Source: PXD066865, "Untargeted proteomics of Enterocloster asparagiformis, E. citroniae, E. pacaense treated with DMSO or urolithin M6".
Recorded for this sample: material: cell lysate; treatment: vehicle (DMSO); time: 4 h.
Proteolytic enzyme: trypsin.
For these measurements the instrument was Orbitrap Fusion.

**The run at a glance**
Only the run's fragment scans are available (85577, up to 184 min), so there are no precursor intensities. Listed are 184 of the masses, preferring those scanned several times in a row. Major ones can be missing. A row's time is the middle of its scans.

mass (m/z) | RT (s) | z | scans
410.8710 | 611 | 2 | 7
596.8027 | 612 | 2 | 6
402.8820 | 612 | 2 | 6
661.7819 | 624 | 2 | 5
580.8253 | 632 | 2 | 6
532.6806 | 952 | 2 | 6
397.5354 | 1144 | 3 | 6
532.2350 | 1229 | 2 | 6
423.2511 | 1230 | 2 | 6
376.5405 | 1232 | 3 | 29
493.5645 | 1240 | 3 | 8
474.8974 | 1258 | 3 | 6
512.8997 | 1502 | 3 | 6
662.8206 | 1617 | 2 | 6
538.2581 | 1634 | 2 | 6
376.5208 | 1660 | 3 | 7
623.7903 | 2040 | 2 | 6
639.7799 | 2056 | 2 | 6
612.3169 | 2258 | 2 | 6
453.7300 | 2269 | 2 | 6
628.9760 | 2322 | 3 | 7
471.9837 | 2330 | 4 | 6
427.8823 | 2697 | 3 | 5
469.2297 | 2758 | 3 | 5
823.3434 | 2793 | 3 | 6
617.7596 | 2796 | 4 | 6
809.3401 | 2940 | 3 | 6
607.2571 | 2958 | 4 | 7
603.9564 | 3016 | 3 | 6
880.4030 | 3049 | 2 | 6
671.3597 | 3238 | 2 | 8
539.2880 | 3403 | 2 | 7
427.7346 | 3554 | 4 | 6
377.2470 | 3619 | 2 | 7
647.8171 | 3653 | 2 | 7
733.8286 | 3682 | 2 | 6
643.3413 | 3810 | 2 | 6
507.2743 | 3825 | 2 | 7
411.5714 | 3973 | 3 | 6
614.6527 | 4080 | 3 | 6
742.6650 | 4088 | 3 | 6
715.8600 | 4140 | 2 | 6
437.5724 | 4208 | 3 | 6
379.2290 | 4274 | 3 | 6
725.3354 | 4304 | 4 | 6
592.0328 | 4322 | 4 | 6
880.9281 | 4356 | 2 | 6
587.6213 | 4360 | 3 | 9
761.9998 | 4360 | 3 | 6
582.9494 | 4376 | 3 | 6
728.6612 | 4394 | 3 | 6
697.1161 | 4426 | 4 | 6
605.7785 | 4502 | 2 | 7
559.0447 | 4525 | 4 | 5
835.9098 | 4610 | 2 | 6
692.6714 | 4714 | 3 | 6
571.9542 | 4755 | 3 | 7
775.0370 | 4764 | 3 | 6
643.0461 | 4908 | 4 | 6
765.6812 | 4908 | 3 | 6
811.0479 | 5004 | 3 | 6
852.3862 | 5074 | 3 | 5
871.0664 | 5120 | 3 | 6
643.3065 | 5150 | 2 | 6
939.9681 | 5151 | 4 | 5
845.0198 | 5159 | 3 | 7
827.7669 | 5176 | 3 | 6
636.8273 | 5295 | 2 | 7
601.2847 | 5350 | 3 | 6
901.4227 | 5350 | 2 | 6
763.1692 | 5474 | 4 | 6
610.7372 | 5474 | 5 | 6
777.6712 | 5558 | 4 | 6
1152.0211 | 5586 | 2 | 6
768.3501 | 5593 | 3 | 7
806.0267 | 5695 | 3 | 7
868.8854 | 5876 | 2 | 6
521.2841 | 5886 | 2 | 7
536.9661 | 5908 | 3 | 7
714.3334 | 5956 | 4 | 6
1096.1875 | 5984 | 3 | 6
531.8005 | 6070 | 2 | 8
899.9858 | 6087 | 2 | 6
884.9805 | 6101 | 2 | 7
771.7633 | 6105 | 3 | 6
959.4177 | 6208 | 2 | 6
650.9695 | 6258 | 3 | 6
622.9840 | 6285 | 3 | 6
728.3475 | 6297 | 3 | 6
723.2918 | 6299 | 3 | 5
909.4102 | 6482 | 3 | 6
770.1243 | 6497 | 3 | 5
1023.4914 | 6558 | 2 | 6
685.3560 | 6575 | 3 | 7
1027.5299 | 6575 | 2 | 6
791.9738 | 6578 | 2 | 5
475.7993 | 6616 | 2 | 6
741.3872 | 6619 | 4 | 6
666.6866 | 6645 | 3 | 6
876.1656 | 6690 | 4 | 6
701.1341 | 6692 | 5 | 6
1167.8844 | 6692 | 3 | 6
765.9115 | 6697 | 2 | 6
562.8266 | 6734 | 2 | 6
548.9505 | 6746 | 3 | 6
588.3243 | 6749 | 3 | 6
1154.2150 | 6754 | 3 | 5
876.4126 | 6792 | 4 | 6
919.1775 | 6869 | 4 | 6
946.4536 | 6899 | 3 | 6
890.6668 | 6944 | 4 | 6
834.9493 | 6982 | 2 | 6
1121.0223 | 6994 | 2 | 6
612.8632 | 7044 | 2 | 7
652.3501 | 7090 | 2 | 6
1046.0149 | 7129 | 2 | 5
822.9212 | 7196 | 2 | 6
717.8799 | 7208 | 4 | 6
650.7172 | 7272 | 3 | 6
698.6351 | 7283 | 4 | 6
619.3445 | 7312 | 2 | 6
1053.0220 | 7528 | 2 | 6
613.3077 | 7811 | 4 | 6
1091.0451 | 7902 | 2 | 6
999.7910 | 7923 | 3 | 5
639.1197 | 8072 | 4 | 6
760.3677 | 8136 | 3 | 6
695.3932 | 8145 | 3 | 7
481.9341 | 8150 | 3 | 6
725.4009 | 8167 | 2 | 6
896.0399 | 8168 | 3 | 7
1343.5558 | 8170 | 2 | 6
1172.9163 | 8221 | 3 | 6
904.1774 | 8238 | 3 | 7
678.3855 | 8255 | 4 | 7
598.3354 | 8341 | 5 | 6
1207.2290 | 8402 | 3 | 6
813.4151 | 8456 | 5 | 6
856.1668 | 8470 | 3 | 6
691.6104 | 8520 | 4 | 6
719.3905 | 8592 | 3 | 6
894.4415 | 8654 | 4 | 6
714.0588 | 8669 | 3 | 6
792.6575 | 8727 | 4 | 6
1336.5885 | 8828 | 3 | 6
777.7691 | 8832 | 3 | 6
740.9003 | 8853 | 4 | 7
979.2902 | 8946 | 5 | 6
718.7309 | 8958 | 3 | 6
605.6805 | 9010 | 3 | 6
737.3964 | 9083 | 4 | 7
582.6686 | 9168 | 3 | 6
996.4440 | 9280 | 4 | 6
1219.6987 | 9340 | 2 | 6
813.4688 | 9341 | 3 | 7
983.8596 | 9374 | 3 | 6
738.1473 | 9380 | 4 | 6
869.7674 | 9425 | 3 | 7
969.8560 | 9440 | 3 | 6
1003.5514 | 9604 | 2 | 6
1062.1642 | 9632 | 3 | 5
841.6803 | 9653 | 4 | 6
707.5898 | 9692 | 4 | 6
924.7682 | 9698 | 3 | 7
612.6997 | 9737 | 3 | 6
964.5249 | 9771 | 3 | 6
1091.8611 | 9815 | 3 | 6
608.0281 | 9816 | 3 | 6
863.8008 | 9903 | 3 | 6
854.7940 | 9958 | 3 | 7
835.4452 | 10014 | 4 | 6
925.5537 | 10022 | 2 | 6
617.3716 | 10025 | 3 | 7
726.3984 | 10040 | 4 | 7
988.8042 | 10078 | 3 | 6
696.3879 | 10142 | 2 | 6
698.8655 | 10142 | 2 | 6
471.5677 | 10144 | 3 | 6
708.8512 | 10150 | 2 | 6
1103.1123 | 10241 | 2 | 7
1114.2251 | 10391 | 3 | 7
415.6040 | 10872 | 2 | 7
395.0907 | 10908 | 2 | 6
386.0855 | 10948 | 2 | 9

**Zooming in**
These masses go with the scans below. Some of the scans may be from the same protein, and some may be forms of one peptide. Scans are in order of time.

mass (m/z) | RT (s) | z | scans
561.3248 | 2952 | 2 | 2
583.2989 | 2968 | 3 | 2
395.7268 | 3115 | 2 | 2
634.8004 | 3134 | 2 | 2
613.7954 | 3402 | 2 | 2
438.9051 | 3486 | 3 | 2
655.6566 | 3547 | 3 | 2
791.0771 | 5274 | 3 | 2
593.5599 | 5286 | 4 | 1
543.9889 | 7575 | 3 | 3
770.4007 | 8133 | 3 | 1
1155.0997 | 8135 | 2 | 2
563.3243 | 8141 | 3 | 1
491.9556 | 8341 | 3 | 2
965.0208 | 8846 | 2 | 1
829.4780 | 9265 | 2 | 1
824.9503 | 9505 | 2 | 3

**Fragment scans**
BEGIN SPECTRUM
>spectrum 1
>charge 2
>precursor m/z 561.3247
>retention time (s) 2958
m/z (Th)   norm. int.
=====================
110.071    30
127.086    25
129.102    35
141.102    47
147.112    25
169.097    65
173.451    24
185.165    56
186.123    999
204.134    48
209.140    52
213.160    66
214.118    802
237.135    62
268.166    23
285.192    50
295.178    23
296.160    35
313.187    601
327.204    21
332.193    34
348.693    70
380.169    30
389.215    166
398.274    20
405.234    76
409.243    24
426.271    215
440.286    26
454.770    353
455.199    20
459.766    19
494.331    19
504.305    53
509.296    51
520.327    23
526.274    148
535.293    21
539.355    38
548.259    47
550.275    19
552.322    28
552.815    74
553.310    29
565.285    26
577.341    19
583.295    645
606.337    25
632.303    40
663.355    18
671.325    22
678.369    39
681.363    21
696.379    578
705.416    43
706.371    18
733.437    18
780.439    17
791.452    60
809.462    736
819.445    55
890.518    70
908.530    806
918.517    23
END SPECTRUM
Peak annotations: 110.071 Imm-H, 129.102 y1-H2O, 147.112 y1, 185.165 int VL-CO, 186.123 a2, 204.134 y2, 213.160 int VL, 214.118 b2, 285.192 a3, 295.178 b3-H2O, 296.160 b3-NH3, 313.187 b3, 332.193 y4, 348.693 y8++, 389.215 y5, 398.274 a4, 405.234 y9++, 409.243 b4-NH3, 426.271 b4, 454.770 y10++, 459.766 b10++, 504.305 y11++, 526.274 y6, 539.355 b5, 552.322 precursor-H2O++, 552.815 precursor-NH3++, 583.295 y7, 696.379 y8, 733.437 b7, 809.462 y9, 890.518 a10, 908.530 y10, 918.517 b10
Rank 1: NVVLLGHGGAGK
Estimated confidence: 99%
Source protein: Elongation factor G (ABID13_001107, A0A3E2VL23, Enterocloster citroniae)

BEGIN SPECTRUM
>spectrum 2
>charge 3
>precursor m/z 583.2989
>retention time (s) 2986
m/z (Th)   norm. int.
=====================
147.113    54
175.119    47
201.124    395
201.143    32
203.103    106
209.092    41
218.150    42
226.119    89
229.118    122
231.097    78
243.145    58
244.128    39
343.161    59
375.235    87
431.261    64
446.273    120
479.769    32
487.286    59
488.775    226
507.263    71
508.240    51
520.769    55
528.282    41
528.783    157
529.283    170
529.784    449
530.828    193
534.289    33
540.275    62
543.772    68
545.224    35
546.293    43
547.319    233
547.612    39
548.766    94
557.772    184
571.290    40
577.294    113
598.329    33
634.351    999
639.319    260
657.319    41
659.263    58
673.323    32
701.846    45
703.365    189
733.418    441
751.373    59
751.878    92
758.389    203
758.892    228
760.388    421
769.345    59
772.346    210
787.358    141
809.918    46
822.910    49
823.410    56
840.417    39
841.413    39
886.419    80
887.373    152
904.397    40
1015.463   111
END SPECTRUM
Peak annotations: -
Rank 1: no confident match

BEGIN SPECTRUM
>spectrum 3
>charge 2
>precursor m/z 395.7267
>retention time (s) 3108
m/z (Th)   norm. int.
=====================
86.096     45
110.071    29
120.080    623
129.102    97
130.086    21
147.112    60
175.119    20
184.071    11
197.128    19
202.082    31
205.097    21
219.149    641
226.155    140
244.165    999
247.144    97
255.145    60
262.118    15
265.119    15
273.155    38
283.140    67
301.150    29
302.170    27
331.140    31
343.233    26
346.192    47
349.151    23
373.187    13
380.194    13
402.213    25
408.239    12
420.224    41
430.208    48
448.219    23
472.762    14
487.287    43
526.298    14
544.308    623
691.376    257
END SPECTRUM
Peak annotations: 120.080 Imm-F, 129.102 y1-H2O, 130.086 y1-NH3, 147.112 y1, 184.071 int GGS-H2O, 197.128 int VP, 202.082 int GGS, 205.097 int FG, 219.149 a2, 226.155 y2-H2O, 244.165 y2, 247.144 b2, 262.118 int FGG, 301.150 int GGSV, 343.233 y3, 346.192 y7++, 349.151 int FGGS, 420.224 a5, 430.208 b5-H2O, 448.219 b5, 487.287 y5, 526.298 y6-H2O, 544.308 y6, 691.376 y7
Rank 1: VFGGSVPK
Estimated confidence: 99%
Source protein: a variant or close relative of Elongation factor G (ABID13_001107, A0A3E2VL23, Enterocloster citroniae)

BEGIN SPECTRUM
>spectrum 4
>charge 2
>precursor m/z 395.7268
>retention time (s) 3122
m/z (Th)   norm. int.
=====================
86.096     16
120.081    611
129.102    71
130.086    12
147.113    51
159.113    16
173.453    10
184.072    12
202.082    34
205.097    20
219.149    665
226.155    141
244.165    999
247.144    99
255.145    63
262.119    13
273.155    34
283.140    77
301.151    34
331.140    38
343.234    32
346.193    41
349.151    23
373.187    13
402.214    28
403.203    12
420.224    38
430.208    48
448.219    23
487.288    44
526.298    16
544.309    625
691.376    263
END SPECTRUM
The same precursor as scan 3 and at about the same time. The peaks in common include that scan's b5, y1, y2, y3, y5, y6, y7 and y7++.
Peak annotations: 120.081 Imm-F, 129.102 y1-H2O, 130.086 y1-NH3, 147.113 y1, 184.072 int GGS-H2O, 202.082 int GGS, 205.097 int FG, 219.149 a2, 226.155 y2-H2O, 244.165 y2, 247.144 b2, 262.119 int FGG, 301.151 int GGSV, 343.234 y3, 346.193 y7++, 349.151 int FGGS, 420.224 a5, 430.208 b5-H2O, 448.219 b5, 487.288 y5, 526.298 y6-H2O, 544.309 y6, 691.376 y7
Rank 1: VFGGSVPK
Estimated confidence: 99%
Source protein: a variant or close relative of Elongation factor G (ABID13_001107, A0A3E2VL23, Enterocloster citroniae)

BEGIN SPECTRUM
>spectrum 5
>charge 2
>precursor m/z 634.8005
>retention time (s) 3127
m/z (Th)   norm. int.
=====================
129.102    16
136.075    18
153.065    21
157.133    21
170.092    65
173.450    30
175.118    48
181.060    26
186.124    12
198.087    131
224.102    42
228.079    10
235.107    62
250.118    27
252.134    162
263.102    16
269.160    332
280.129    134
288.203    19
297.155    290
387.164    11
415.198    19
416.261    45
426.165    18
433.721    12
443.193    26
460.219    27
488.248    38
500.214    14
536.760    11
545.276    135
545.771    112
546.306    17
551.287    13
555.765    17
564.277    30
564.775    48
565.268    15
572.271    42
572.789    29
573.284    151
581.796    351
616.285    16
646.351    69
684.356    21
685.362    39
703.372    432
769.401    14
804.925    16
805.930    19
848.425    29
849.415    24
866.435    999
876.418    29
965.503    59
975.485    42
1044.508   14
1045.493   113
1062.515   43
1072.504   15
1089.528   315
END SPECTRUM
Peak annotations: 136.075 Imm-Y, 175.118 y1, 288.203 y2, 416.261 y3, 433.721 y7++, 646.351 y5, 685.362 y6-H2O, 703.372 y6, 848.425 y7-H2O, 849.415 y7-NH3, 866.435 y7, 965.503 y8, 1062.515 y9-NH3
Rank 1: [Acetyl]-M[Oxidation]NVYGTEQIR
Estimated confidence: 99%
Source protein: Elongation factor G (ABID13_001107, A0A3E2VL23, Enterocloster citroniae)

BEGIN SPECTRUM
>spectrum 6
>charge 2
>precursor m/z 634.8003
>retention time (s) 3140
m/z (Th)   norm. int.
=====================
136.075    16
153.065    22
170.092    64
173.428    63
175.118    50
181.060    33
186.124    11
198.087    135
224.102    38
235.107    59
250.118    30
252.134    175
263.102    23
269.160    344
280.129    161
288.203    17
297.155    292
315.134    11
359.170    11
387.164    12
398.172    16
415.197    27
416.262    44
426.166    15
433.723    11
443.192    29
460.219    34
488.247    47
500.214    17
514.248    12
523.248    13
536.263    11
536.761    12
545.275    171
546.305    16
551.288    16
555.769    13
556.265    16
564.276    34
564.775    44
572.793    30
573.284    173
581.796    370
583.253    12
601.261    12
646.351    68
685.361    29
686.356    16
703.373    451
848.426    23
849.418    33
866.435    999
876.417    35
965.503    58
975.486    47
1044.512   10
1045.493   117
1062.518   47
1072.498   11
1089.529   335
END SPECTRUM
The same precursor as scan 5 and at about the same time. The peaks in common include scan 5's y1, y2, y3, y5, y6, y7, y7++ and y8.
Peak annotations: 136.075 Imm-Y, 175.118 y1, 288.203 y2, 416.262 y3, 433.723 y7++, 646.351 y5, 685.361 y6-H2O, 703.373 y6, 848.426 y7-H2O, 866.435 y7, 965.503 y8, 1062.518 y9-NH3
Rank 1: [Acetyl]-M[Oxidation]NVYGTEQIR
Estimated confidence: 99%
Source protein: Elongation factor G (ABID13_001107, A0A3E2VL23, Enterocloster citroniae)

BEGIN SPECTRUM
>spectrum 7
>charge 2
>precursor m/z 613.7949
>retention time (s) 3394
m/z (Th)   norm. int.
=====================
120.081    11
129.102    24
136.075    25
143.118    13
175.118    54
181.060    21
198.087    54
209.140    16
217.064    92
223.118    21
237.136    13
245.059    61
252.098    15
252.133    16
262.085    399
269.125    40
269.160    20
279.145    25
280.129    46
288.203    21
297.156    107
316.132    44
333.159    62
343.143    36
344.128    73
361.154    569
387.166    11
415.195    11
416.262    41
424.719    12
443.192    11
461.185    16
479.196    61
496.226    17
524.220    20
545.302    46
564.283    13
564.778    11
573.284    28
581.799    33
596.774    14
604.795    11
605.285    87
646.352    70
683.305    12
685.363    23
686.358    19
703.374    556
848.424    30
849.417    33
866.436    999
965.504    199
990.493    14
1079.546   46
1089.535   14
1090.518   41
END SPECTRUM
Relative to scan 6, this peptide measures about 42.01 Da lighter. Recurring here: scan 6's y1, y2, y3, y5, y6, y7 and y8.
Peak annotations: 136.075 Imm-Y, 175.118 y1, 198.087 b2-CH4SO, 245.059 b2-NH3, 262.085 b2, 288.203 y2, 297.156 b3-CH4SO, 333.159 a3, 343.143 b3-H2O, 344.128 b3-NH3, 361.154 b3, 416.262 y3, 424.719 y7-H2O++, 496.226 a4, 524.220 b4, 545.302 y4, 581.799 precursor-CH4SO++, 604.795 precursor-H2O++, 605.285 precursor-NH3++, 646.352 y5, 685.363 y6-H2O, 703.374 y6, 848.424 y7-H2O, 849.417 y7-NH3, 866.436 y7, 965.504 y8, 1079.546 y9
Rank 1: M[Oxidation]NVYGTEQIR
Estimated confidence: 99%
Source protein: Elongation factor G (ABID13_001107, A0A3E2VL23, Enterocloster citroniae)

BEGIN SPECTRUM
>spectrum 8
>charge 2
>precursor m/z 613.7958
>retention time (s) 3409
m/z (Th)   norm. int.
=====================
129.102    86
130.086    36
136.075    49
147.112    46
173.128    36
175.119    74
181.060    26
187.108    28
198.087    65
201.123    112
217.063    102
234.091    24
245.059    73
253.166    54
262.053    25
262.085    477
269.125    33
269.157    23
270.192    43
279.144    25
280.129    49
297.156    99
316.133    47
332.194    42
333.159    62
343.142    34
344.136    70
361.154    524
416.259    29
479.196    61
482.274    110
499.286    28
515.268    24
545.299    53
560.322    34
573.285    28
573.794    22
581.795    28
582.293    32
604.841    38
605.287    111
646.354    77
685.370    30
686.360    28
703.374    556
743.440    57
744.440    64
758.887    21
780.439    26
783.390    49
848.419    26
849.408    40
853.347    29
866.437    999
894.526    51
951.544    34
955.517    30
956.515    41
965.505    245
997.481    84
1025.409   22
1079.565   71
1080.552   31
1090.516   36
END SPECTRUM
The same precursor as scan 7 and at about the same time. Shared peaks include that scan's b3, y1, y3, y4, y5, y6, y7 and y8.
Peak annotations: 136.075 Imm-Y, 175.119 y1, 198.087 b2-CH4SO, 234.091 a2, 245.059 b2-NH3, 262.085 b2, 270.192 y2-H2O, 297.156 b3-CH4SO, 333.159 a3, 343.142 b3-H2O, 361.154 b3, 416.259 y3, 545.299 y4, 581.795 precursor-CH4SO++, 582.293 precursor-CH4SO++ isotope, 605.287 precursor-NH3++, 646.354 y5, 703.374 y6, 848.419 y7-H2O, 849.408 y7-NH3, 866.437 y7, 965.505 y8
Rank 1: M[Oxidation]NVYGTEQIR
Estimated confidence: 99%
Source protein: Elongation factor G (ABID13_001107, A0A3E2VL23, Enterocloster citroniae)

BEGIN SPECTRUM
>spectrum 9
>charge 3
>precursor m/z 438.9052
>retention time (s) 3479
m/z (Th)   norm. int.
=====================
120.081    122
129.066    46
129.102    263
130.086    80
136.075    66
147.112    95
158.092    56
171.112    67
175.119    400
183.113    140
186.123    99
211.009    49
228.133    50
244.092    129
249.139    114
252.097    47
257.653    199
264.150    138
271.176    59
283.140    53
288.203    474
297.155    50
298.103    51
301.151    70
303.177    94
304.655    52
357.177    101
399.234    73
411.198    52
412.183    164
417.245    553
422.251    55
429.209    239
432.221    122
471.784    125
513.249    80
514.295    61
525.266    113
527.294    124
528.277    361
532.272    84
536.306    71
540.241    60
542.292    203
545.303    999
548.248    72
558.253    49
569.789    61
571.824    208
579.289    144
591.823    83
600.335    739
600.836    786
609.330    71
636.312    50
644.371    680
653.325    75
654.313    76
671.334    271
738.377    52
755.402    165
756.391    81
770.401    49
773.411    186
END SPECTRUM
Peak annotations: 158.092 y1-NH3, 175.119 y1, 186.123 b2, 228.133 int VQ, 244.092 int DQ, 264.150 y4-H2O++, 271.176 y2-NH3, 283.140 b3-H2O, 288.203 y2, 301.151 b3, 357.177 int DQI, 399.234 y3-H2O, 411.198 b4-H2O, 412.183 b4-NH3, 417.245 y3, 429.209 b4, 514.295 a5, 525.266 b5-NH3, 527.294 y4-H2O, 528.277 y4-NH3, 542.292 b5, 545.303 y4, 644.371 y5, 653.325 b6-H2O, 654.313 b6-NH3, 671.334 b6, 755.402 y6-H2O, 756.391 y6-NH3, 770.401 b7, 773.411 y6
Rank 1: GKDQIEVQELR
Estimated confidence: 99%
Source protein: a variant or close relative of Elongation factor G (ABID13_001107, A0A3E2VL23, Enterocloster citroniae)

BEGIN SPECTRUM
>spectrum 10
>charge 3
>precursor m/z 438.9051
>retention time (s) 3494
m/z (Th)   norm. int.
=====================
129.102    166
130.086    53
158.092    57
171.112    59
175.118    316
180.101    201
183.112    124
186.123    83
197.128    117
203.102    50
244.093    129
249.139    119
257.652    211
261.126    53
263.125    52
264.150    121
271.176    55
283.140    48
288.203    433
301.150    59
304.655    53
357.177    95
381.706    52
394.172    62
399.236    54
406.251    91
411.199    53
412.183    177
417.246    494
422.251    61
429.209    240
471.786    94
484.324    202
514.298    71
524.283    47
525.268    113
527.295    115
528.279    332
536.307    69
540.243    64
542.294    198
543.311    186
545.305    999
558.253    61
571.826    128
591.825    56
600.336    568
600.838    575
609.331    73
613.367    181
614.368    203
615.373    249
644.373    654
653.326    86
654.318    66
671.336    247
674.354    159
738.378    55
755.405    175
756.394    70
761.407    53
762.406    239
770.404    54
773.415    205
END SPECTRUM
The same precursor as scan 9 and at about the same time. Shared peaks include that scan's b6, b7, y1, y2, y3, y4, y5 and y6.
Peak annotations: 158.092 y1-NH3, 175.118 y1, 186.123 b2, 244.093 int DQ, 264.150 y4-H2O++, 271.176 y2-NH3, 283.140 b3-H2O, 288.203 y2, 301.150 b3, 357.177 int DQI, 399.236 y3-H2O, 411.199 b4-H2O, 412.183 b4-NH3, 417.246 y3, 429.209 b4, 514.298 a5, 524.283 b5-H2O, 525.268 b5-NH3, 527.295 y4-H2O, 528.279 y4-NH3, 542.294 b5, 545.305 y4, 644.373 y5, 653.326 b6-H2O, 671.336 b6, 755.405 y6-H2O, 756.394 y6-NH3, 770.404 b7, 773.415 y6
Rank 1: GKDQIEVQELR
Estimated confidence: 99%
Source protein: a variant or close relative of Elongation factor G (ABID13_001107, A0A3E2VL23, Enterocloster citroniae)

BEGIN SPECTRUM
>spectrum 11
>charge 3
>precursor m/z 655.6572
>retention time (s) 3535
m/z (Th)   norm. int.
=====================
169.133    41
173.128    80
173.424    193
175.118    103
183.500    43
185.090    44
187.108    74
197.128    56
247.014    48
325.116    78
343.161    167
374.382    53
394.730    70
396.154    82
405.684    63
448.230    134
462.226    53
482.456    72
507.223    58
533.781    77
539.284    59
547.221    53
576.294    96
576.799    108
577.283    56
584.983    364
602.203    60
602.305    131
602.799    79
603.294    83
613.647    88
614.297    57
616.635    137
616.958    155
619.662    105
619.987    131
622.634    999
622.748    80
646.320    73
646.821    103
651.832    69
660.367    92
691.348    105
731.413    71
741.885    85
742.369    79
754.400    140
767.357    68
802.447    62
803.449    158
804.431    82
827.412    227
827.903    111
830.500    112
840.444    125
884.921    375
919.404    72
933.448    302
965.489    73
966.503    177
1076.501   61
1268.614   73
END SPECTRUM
Peak annotations: 169.133 a2, 175.118 y1, 197.128 b2, 394.730 y6++, 533.781 y8++, 622.634 y16+++, 660.367 y5, 691.348 y11++, 741.885 y12++, 767.357 b8-NH3, 827.412 y14++, 884.921 y15++, 933.448 y16++, 1268.614 y10
Rank 1: VPDGNTISDYDKEEVKR
Estimated confidence: 99%
Source protein: a variant or close relative of Elongation factor G (ABID13_001107, A0A3E2VL23, Enterocloster citroniae)

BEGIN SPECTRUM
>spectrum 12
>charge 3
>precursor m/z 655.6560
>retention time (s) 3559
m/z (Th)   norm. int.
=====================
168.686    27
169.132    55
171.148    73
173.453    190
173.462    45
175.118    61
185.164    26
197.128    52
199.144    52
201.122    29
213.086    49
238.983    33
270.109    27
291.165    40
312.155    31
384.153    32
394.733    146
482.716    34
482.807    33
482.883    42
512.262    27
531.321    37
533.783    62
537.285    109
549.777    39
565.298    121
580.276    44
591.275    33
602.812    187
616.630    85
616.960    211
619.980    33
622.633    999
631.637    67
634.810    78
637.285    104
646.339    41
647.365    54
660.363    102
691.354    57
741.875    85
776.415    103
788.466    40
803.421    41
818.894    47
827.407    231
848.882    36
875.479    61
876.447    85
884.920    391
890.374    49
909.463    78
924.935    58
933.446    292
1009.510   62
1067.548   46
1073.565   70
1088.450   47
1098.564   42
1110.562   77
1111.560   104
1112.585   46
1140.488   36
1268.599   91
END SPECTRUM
Same precursor as scan 11 and at about the same time. Recurring here: that scan's y8++, y10, y11++, y12++, y14++, y15++, y16++ and y16+++.
Peak annotations: 169.132 a2, 175.118 y1, 197.128 b2, 270.109 int PDG, 312.155 b3, 384.153 int PDGN, 394.733 y6++, 531.321 y4, 533.783 y8++, 622.633 y16+++, 634.810 y10++, 660.363 y5, 691.354 y11++, 741.875 y12++, 788.466 y6, 818.894 y14-NH3++, 827.407 y14++, 884.920 y15++, 924.935 y16-NH3++, 933.446 y16++, 1268.599 y10
Rank 1: VPDGNTISDYDKEEVKR
Estimated confidence: 99%
Source protein: a variant or close relative of Elongation factor G (ABID13_001107, A0A3E2VL23, Enterocloster citroniae)

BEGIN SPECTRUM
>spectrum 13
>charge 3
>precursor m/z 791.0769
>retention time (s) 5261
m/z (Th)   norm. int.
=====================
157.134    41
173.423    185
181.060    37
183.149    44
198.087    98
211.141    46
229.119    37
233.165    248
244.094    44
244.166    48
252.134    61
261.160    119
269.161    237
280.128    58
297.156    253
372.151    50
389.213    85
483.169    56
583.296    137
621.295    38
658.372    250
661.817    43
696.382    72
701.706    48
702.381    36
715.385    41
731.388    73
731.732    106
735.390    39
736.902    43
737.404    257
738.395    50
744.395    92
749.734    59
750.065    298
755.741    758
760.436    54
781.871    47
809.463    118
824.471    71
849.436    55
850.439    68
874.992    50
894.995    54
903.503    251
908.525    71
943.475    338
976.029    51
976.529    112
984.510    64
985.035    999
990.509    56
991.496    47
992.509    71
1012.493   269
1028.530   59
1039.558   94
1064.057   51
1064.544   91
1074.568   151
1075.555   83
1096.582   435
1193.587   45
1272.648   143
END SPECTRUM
Against scan 1, the neutral mass is about 1249.57 Da heavier. The peaks in common include that scan's y5, y7, y8, y9 and y10.
Peak annotations: 389.213 y5, 583.296 y7, 696.382 y8, 809.463 y9, 824.471 y16++, 874.992 y17++, 894.995 y18-NH3++, 903.503 y18++, 908.525 y10, 976.029 y19-H2O++, 976.529 y19-NH3++, 985.035 y19++, 1075.555 b20-H2O++
Rank 1: [Acetyl]-M[Oxidation]NVYGTEQIRNVVLLGHGGAGK
Estimated confidence: 90%
Source protein: Elongation factor G (ABID13_001107, A0A3E2VL23, Enterocloster citroniae)

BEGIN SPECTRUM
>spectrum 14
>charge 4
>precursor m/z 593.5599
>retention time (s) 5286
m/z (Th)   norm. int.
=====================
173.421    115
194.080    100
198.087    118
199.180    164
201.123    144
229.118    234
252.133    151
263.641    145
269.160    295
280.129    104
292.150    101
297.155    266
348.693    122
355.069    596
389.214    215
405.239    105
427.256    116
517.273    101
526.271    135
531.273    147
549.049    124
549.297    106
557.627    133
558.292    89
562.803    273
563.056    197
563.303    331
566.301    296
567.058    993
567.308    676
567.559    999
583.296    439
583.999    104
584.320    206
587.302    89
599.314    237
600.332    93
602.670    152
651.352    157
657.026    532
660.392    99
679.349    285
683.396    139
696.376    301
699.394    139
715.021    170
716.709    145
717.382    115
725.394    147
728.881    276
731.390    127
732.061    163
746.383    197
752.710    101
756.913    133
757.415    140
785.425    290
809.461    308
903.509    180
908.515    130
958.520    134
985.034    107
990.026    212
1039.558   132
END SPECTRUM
The same neutral mass as scan 13, at another charge and at about the same time. Recurring here: scan 13's y5, y7, y8, y9, y18++ and y19++.
Peak annotations: 263.641 y6++, 292.150 y7++, 348.693 y8++, 389.214 y5, 405.239 y9++, 526.271 y6, 583.296 y7, 602.670 y18+++, 657.026 y19+++, 679.349 y8-NH3, 696.376 y8, 809.461 y9, 903.509 y18++, 985.034 y19++
Rank 1: [Acetyl]-M[Oxidation]NVYGTEQIRNVVLLGHGGAGK
Estimated confidence: 90%
Source protein: Elongation factor G (ABID13_001107, A0A3E2VL23, Enterocloster citroniae)

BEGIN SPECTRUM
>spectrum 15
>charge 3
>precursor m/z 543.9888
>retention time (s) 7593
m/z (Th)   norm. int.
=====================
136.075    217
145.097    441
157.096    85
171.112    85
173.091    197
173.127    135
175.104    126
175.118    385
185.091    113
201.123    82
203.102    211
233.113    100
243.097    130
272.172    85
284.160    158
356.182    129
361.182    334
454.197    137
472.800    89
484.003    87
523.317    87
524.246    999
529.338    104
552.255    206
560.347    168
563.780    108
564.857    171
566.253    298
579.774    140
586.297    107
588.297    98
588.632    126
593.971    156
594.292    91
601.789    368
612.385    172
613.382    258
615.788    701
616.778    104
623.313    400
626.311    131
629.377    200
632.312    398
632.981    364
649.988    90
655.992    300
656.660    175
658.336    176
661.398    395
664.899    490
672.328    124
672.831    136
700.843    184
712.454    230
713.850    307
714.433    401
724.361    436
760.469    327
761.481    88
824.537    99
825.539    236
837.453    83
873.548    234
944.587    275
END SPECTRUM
Peak annotations: 175.104 a2, 175.118 y1, 185.091 b2-H2O, 203.102 b2, 284.160 b3-H2O, 472.800 y9++, 529.338 y10++, 560.347 y5, 564.857 y11++, 629.377 y12++, 661.398 y6, 664.899 y13++, 714.433 y14++, 760.469 y7, 873.548 y8, 944.587 y9
Rank 1: TTVAEALALVTGVTKR
Estimated confidence: 99%
Source protein: a variant or close relative of Elongation factor G (ABID13_001107, A0A3E2VL23, Enterocloster citroniae)

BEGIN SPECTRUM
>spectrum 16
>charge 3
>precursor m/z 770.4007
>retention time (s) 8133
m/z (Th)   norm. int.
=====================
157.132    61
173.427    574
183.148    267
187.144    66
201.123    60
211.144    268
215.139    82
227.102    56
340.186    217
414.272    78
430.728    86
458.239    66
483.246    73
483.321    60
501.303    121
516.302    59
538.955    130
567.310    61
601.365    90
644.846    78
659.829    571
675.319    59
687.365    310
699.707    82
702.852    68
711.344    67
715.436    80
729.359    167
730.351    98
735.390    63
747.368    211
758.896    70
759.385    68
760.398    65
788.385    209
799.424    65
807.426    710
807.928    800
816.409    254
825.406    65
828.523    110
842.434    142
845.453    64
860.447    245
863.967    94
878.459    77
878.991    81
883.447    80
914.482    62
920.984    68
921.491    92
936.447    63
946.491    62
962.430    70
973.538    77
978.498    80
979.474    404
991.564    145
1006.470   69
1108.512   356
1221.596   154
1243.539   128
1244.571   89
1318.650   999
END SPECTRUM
Peak annotations: 340.186 int PLE, 414.272 y4, 458.239 b4-H2O, 501.303 y5, 659.829 y12++, 687.365 y7, 747.368 b7-H2O, 816.409 y8, 860.447 b8-H2O, 878.459 b8, 973.538 b9-H2O, 979.474 y9, 1108.512 y10, 1221.596 y11, 1318.650 y12
Rank 1: QFSISTTLIPLEYEGESGPIK
Estimated confidence: 90%
Source protein: a variant or close relative of Elongation factor G (ABID13_001107, A0A3E2VL23, Enterocloster citroniae)

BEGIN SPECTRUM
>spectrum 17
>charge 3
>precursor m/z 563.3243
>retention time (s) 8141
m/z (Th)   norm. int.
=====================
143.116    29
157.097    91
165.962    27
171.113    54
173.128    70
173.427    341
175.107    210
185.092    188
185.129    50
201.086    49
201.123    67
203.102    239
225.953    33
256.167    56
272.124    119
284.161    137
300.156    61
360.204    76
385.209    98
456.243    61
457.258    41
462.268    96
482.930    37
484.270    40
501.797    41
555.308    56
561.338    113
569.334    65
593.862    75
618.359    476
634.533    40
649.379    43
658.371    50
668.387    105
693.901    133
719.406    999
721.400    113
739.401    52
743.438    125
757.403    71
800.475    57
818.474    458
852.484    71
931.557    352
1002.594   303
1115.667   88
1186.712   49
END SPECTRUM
Compared with scan 15, the neutral mass is about 58.01 Da heavier. The peaks in common include that scan's b2. Moved by the same mass: that scan's y5 to 618.359, y6 to 719.406, y7 to 818.474, y8 to 931.557, y9 to 1002.594.
Peak annotations: 143.116 int VA-CO, 157.097 int GV, 171.113 int VA, 173.128 int TV-CO, 175.107 a2, 185.092 b2-H2O, 185.129 int AL, 201.086 int AE, 201.123 int TV, 203.102 b2, 256.167 int ALA, 272.124 int AEA, 284.161 b3-H2O, 300.156 int VAE, 360.204 y6++, 385.209 int AEAL, 462.268 y3, 501.797 y9++, 561.338 y4, 593.862 y11++, 618.359 y5, 649.379 y12-H2O++, 693.901 y13++, 719.406 y6, 739.401 b8-H2O, 743.438 y14++, 757.403 b8, 800.475 y7-H2O, 818.474 y7, 852.484 b9-H2O, 931.557 y8, 1002.594 y9, 1115.667 y10, 1186.712 y11
Rank 1: TTVAEALALVTGVTK[Carboxymethyl]R
Estimated confidence: 70%
Source protein: a variant or close relative of Elongation factor G (ABID13_001107, A0A3E2VL23, Enterocloster citroniae), if the peptide is right

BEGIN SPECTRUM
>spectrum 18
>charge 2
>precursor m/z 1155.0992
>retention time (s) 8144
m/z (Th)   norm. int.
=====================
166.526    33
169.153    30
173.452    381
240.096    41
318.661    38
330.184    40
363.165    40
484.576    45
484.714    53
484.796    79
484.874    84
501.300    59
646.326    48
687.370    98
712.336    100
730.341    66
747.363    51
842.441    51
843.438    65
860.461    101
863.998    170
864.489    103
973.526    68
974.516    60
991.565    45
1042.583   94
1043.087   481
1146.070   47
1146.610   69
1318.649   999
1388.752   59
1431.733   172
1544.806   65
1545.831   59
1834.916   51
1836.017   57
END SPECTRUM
Same neutral mass as scan 16, at another charge and at about the same time. Shared peaks include scan 16's y5, y7 and y12.
Peak annotations: 363.165 b3, 501.300 y5, 646.326 b6-H2O, 687.370 y7, 747.363 b7-H2O, 860.461 b8-H2O, 973.526 b9-H2O, 974.516 b9-NH3, 1318.649 y12, 1431.733 y13, 1544.806 y14
Rank 1: QFSISTTLIPLEYEGESGPIK
Estimated confidence: 90%
Source protein: a variant or close relative of Elongation factor G (ABID13_001107, A0A3E2VL23, Enterocloster citroniae)

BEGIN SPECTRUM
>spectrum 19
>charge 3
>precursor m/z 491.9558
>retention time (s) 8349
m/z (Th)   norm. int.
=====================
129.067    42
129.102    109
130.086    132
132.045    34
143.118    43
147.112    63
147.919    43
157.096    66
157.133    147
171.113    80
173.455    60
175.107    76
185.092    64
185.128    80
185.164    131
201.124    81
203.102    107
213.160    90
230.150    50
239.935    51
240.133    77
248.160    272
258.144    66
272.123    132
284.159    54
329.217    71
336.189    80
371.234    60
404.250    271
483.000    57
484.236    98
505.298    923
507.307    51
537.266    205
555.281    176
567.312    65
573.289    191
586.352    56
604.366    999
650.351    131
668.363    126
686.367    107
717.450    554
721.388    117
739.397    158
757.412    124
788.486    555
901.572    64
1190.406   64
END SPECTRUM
Compared with scan 15, this peptide measures about 156.10 Da lighter. Shared peaks include scan 15's b2. Shifted by that mass: that scan's y5 to 404.250 (y4 here), y6 to 505.298 (y5 here), y7 to 604.366 (y6 here), y8 to 717.450 (y7 here), y9 to 788.486 (y8 here).
Peak annotations: 129.102 y1-H2O, 130.086 y1-NH3, 143.118 int VA-CO, 147.112 y1, 157.096 int GV, 157.133 int AL-CO, 171.113 int VA, 175.107 a2, 185.092 b2-H2O, 185.128 int AL, 185.164 int LV-CO, 201.124 int TV, 203.102 b2, 213.160 int LV, 230.150 y2-H2O, 240.133 int VTG-H2O, 248.160 y2, 258.144 int VTG, 272.123 int AEA, 284.159 b3-H2O, 329.217 y3-H2O, 404.250 y4, 484.236 b5-H2O, 505.298 y5, 555.281 b6-H2O, 573.289 b6, 586.352 y6-H2O, 604.366 y6, 668.363 b7-H2O, 686.367 b7, 717.450 y7, 739.397 b8-H2O, 757.412 b8, 788.486 y8, 901.572 y9
Rank 1: TTVAEALALVTGVTK
Estimated confidence: 99%
Source protein: a variant or close relative of Elongation factor G (ABID13_001107, A0A3E2VL23, Enterocloster citroniae)

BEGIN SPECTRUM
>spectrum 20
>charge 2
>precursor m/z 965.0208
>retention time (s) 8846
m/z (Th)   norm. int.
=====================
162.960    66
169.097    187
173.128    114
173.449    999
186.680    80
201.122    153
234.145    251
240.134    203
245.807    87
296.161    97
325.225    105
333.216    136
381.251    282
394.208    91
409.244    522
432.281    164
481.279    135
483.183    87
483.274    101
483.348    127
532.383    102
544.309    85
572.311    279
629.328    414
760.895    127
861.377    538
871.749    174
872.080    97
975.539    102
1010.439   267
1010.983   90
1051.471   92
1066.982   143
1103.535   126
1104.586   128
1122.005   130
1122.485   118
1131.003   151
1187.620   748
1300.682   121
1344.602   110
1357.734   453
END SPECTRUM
Peak annotations: 234.145 y2, 296.161 b3, 333.216 y3, 381.251 a4, 409.244 b4, 432.281 y4, 544.309 a5, 572.311 b5, 629.328 b6, 760.895 y14++, 1187.620 y11, 1357.734 y13
Rank 1: [Gln->pyro-Glu]-QALLYGIGDQQLDVVVSK
Estimated confidence: 90%
Source protein: a variant or close relative of Elongation factor G (ABID13_001107, A0A3E2VL23, Enterocloster citroniae)

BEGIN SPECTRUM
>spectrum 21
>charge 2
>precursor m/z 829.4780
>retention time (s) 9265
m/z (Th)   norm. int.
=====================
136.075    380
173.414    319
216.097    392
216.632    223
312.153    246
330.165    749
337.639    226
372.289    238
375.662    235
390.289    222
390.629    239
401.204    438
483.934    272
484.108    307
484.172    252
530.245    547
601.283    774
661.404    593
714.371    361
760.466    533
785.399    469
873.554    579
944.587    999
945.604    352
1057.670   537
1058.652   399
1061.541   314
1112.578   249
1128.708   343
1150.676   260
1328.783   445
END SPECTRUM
Against scan 15, the neutral mass is about 28.00 Da heavier. The peaks in common include that scan's y6, y7, y8 and y9.
Peak annotations: 312.153 b3-H2O, 330.165 b3, 401.204 b4, 530.245 b5, 601.283 b6, 661.404 y6, 714.371 b7, 760.466 y7, 785.399 b8, 873.554 y8, 944.587 y9, 1057.670 y10, 1128.708 y11, 1328.783 y13
Rank 1: [Formyl]-TTVAEALALVTGVTKR
Estimated confidence: 85%
Source protein: a variant or close relative of Elongation factor G (ABID13_001107, A0A3E2VL23, Enterocloster citroniae)

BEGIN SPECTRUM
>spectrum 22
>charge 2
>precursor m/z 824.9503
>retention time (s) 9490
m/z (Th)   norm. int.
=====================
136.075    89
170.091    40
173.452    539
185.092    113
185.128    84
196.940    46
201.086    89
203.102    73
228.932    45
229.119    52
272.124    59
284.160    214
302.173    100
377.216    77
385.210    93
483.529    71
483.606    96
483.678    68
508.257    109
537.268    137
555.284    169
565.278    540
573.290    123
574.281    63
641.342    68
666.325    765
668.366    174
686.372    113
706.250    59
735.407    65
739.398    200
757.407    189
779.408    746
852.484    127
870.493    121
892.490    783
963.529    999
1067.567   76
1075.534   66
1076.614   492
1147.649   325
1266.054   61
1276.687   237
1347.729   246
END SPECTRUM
Peak annotations: 185.092 b2-H2O, 185.128 int AL, 201.086 int AE, 203.102 b2, 272.124 int AEA, 284.160 b3-H2O, 302.173 b3, 377.216 y3, 385.210 int AEAL, 508.257 y4, 555.284 b6-H2O, 565.278 y5, 573.290 b6, 666.325 y6, 668.366 b7-H2O, 686.372 b7, 739.398 b8-H2O, 757.407 b8, 779.408 y7, 852.484 b9-H2O, 870.493 b9, 892.490 y8, 963.529 y9, 1076.614 y10, 1147.649 y11, 1276.687 y12, 1347.729 y13
Rank 1: TTVAEALALITGMTTR
Estimated confidence: 99%
Source protein: Elongation factor G (ABID13_001107, A0A3E2VL23, Enterocloster citroniae)

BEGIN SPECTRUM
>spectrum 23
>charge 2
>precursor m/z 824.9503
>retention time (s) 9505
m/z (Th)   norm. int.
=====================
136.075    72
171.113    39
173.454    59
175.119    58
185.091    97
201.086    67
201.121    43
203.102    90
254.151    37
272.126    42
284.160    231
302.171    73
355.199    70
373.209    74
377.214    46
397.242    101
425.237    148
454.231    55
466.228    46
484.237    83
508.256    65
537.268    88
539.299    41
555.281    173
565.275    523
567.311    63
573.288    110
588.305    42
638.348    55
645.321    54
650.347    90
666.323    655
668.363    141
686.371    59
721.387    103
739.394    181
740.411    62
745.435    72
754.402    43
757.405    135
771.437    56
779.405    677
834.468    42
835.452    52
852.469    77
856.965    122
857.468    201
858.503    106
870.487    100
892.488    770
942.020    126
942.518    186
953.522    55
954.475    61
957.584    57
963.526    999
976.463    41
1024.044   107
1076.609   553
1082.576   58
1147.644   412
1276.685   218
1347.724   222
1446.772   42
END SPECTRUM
Same precursor as scan 22 and at about the same time. The peaks in common include that scan's y6, y7, y8, y9, y10, y11, y12 and y13.
Peak annotations: 171.113 int VA, 175.119 y1, 185.091 b2-H2O, 201.086 int AE, 201.121 int TV, 203.102 b2, 284.160 b3-H2O, 302.171 b3, 355.199 b4-H2O, 373.209 b4, 377.214 y3, 484.237 b5-H2O, 508.256 y4, 555.281 b6-H2O, 565.275 y5, 573.288 b6, 666.323 y6, 668.363 b7-H2O, 686.371 b7, 739.394 b8-H2O, 757.405 b8, 779.405 y7, 852.469 b9-H2O, 870.487 b9, 892.488 y8, 963.526 y9, 1076.609 y10, 1147.644 y11, 1276.685 y12, 1347.724 y13
Rank 1: TTVAEALALITGMTTR
Estimated confidence: 99%
Source protein: Elongation factor G (ABID13_001107, A0A3E2VL23, Enterocloster citroniae)

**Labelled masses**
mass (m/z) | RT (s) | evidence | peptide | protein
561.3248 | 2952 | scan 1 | NVVLLGHGGAGK | Elongation factor G (A0A3E2VL23)
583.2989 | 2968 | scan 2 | unknown | -
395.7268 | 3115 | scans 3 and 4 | VFGGSVPK | a variant or close relative of Elongation factor G (A0A3E2VL23)
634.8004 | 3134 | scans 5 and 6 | [Acetyl]-M[Oxidation]NVYGTEQIR | Elongation factor G (A0A3E2VL23)
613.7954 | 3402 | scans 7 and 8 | M[Oxidation]NVYGTEQIR | Elongation factor G (A0A3E2VL23)
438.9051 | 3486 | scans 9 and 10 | GKDQIEVQELR | a variant or close relative of Elongation factor G (A0A3E2VL23)
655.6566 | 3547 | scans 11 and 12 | VPDGNTISDYDKEEVKR | a variant or close relative of Elongation factor G (A0A3E2VL23)
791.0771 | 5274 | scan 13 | [Acetyl]-M[Oxidation]NVYGTEQIRNVVLLGHGGAGK | Elongation factor G (A0A3E2VL23)
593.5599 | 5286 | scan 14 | [Acetyl]-M[Oxidation]NVYGTEQIRNVVLLGHGGAGK | Elongation factor G (A0A3E2VL23)
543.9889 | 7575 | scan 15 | TTVAEALALVTGVTKR | a variant or close relative of Elongation factor G (A0A3E2VL23)
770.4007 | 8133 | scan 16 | QFSISTTLIPLEYEGESGPIK | a variant or close relative of Elongation factor G (A0A3E2VL23)
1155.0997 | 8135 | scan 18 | QFSISTTLIPLEYEGESGPIK | a variant or close relative of Elongation factor G (A0A3E2VL23)
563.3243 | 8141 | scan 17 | TTVAEALALVTGVTK[Carboxymethyl]R (uncertain) | a variant or close relative of Elongation factor G (A0A3E2VL23), if the peptide is right
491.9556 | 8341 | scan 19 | TTVAEALALVTGVTK | a variant or close relative of Elongation factor G (A0A3E2VL23)
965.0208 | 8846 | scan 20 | [Gln->pyro-Glu]-QALLYGIGDQQLDVVVSK | a variant or close relative of Elongation factor G (A0A3E2VL23)
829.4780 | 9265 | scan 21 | [Formyl]-TTVAEALALVTGVTKR | a variant or close relative of Elongation factor G (A0A3E2VL23)
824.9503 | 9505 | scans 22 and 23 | TTVAEALALITGMTTR | Elongation factor G (A0A3E2VL23)

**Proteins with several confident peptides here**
- Scans 1, 3, 4, 5, 6, 7, 8, 9, 10, 11, 12, 13, 14, 15, 16, 18, 19, 20, 21, 22 and 23: 11 peptides of Elongation factor G (ABID13_001107, A0A3E2VL23, Enterocloster citroniae) or of its close relatives. Scan 17 may belong here too.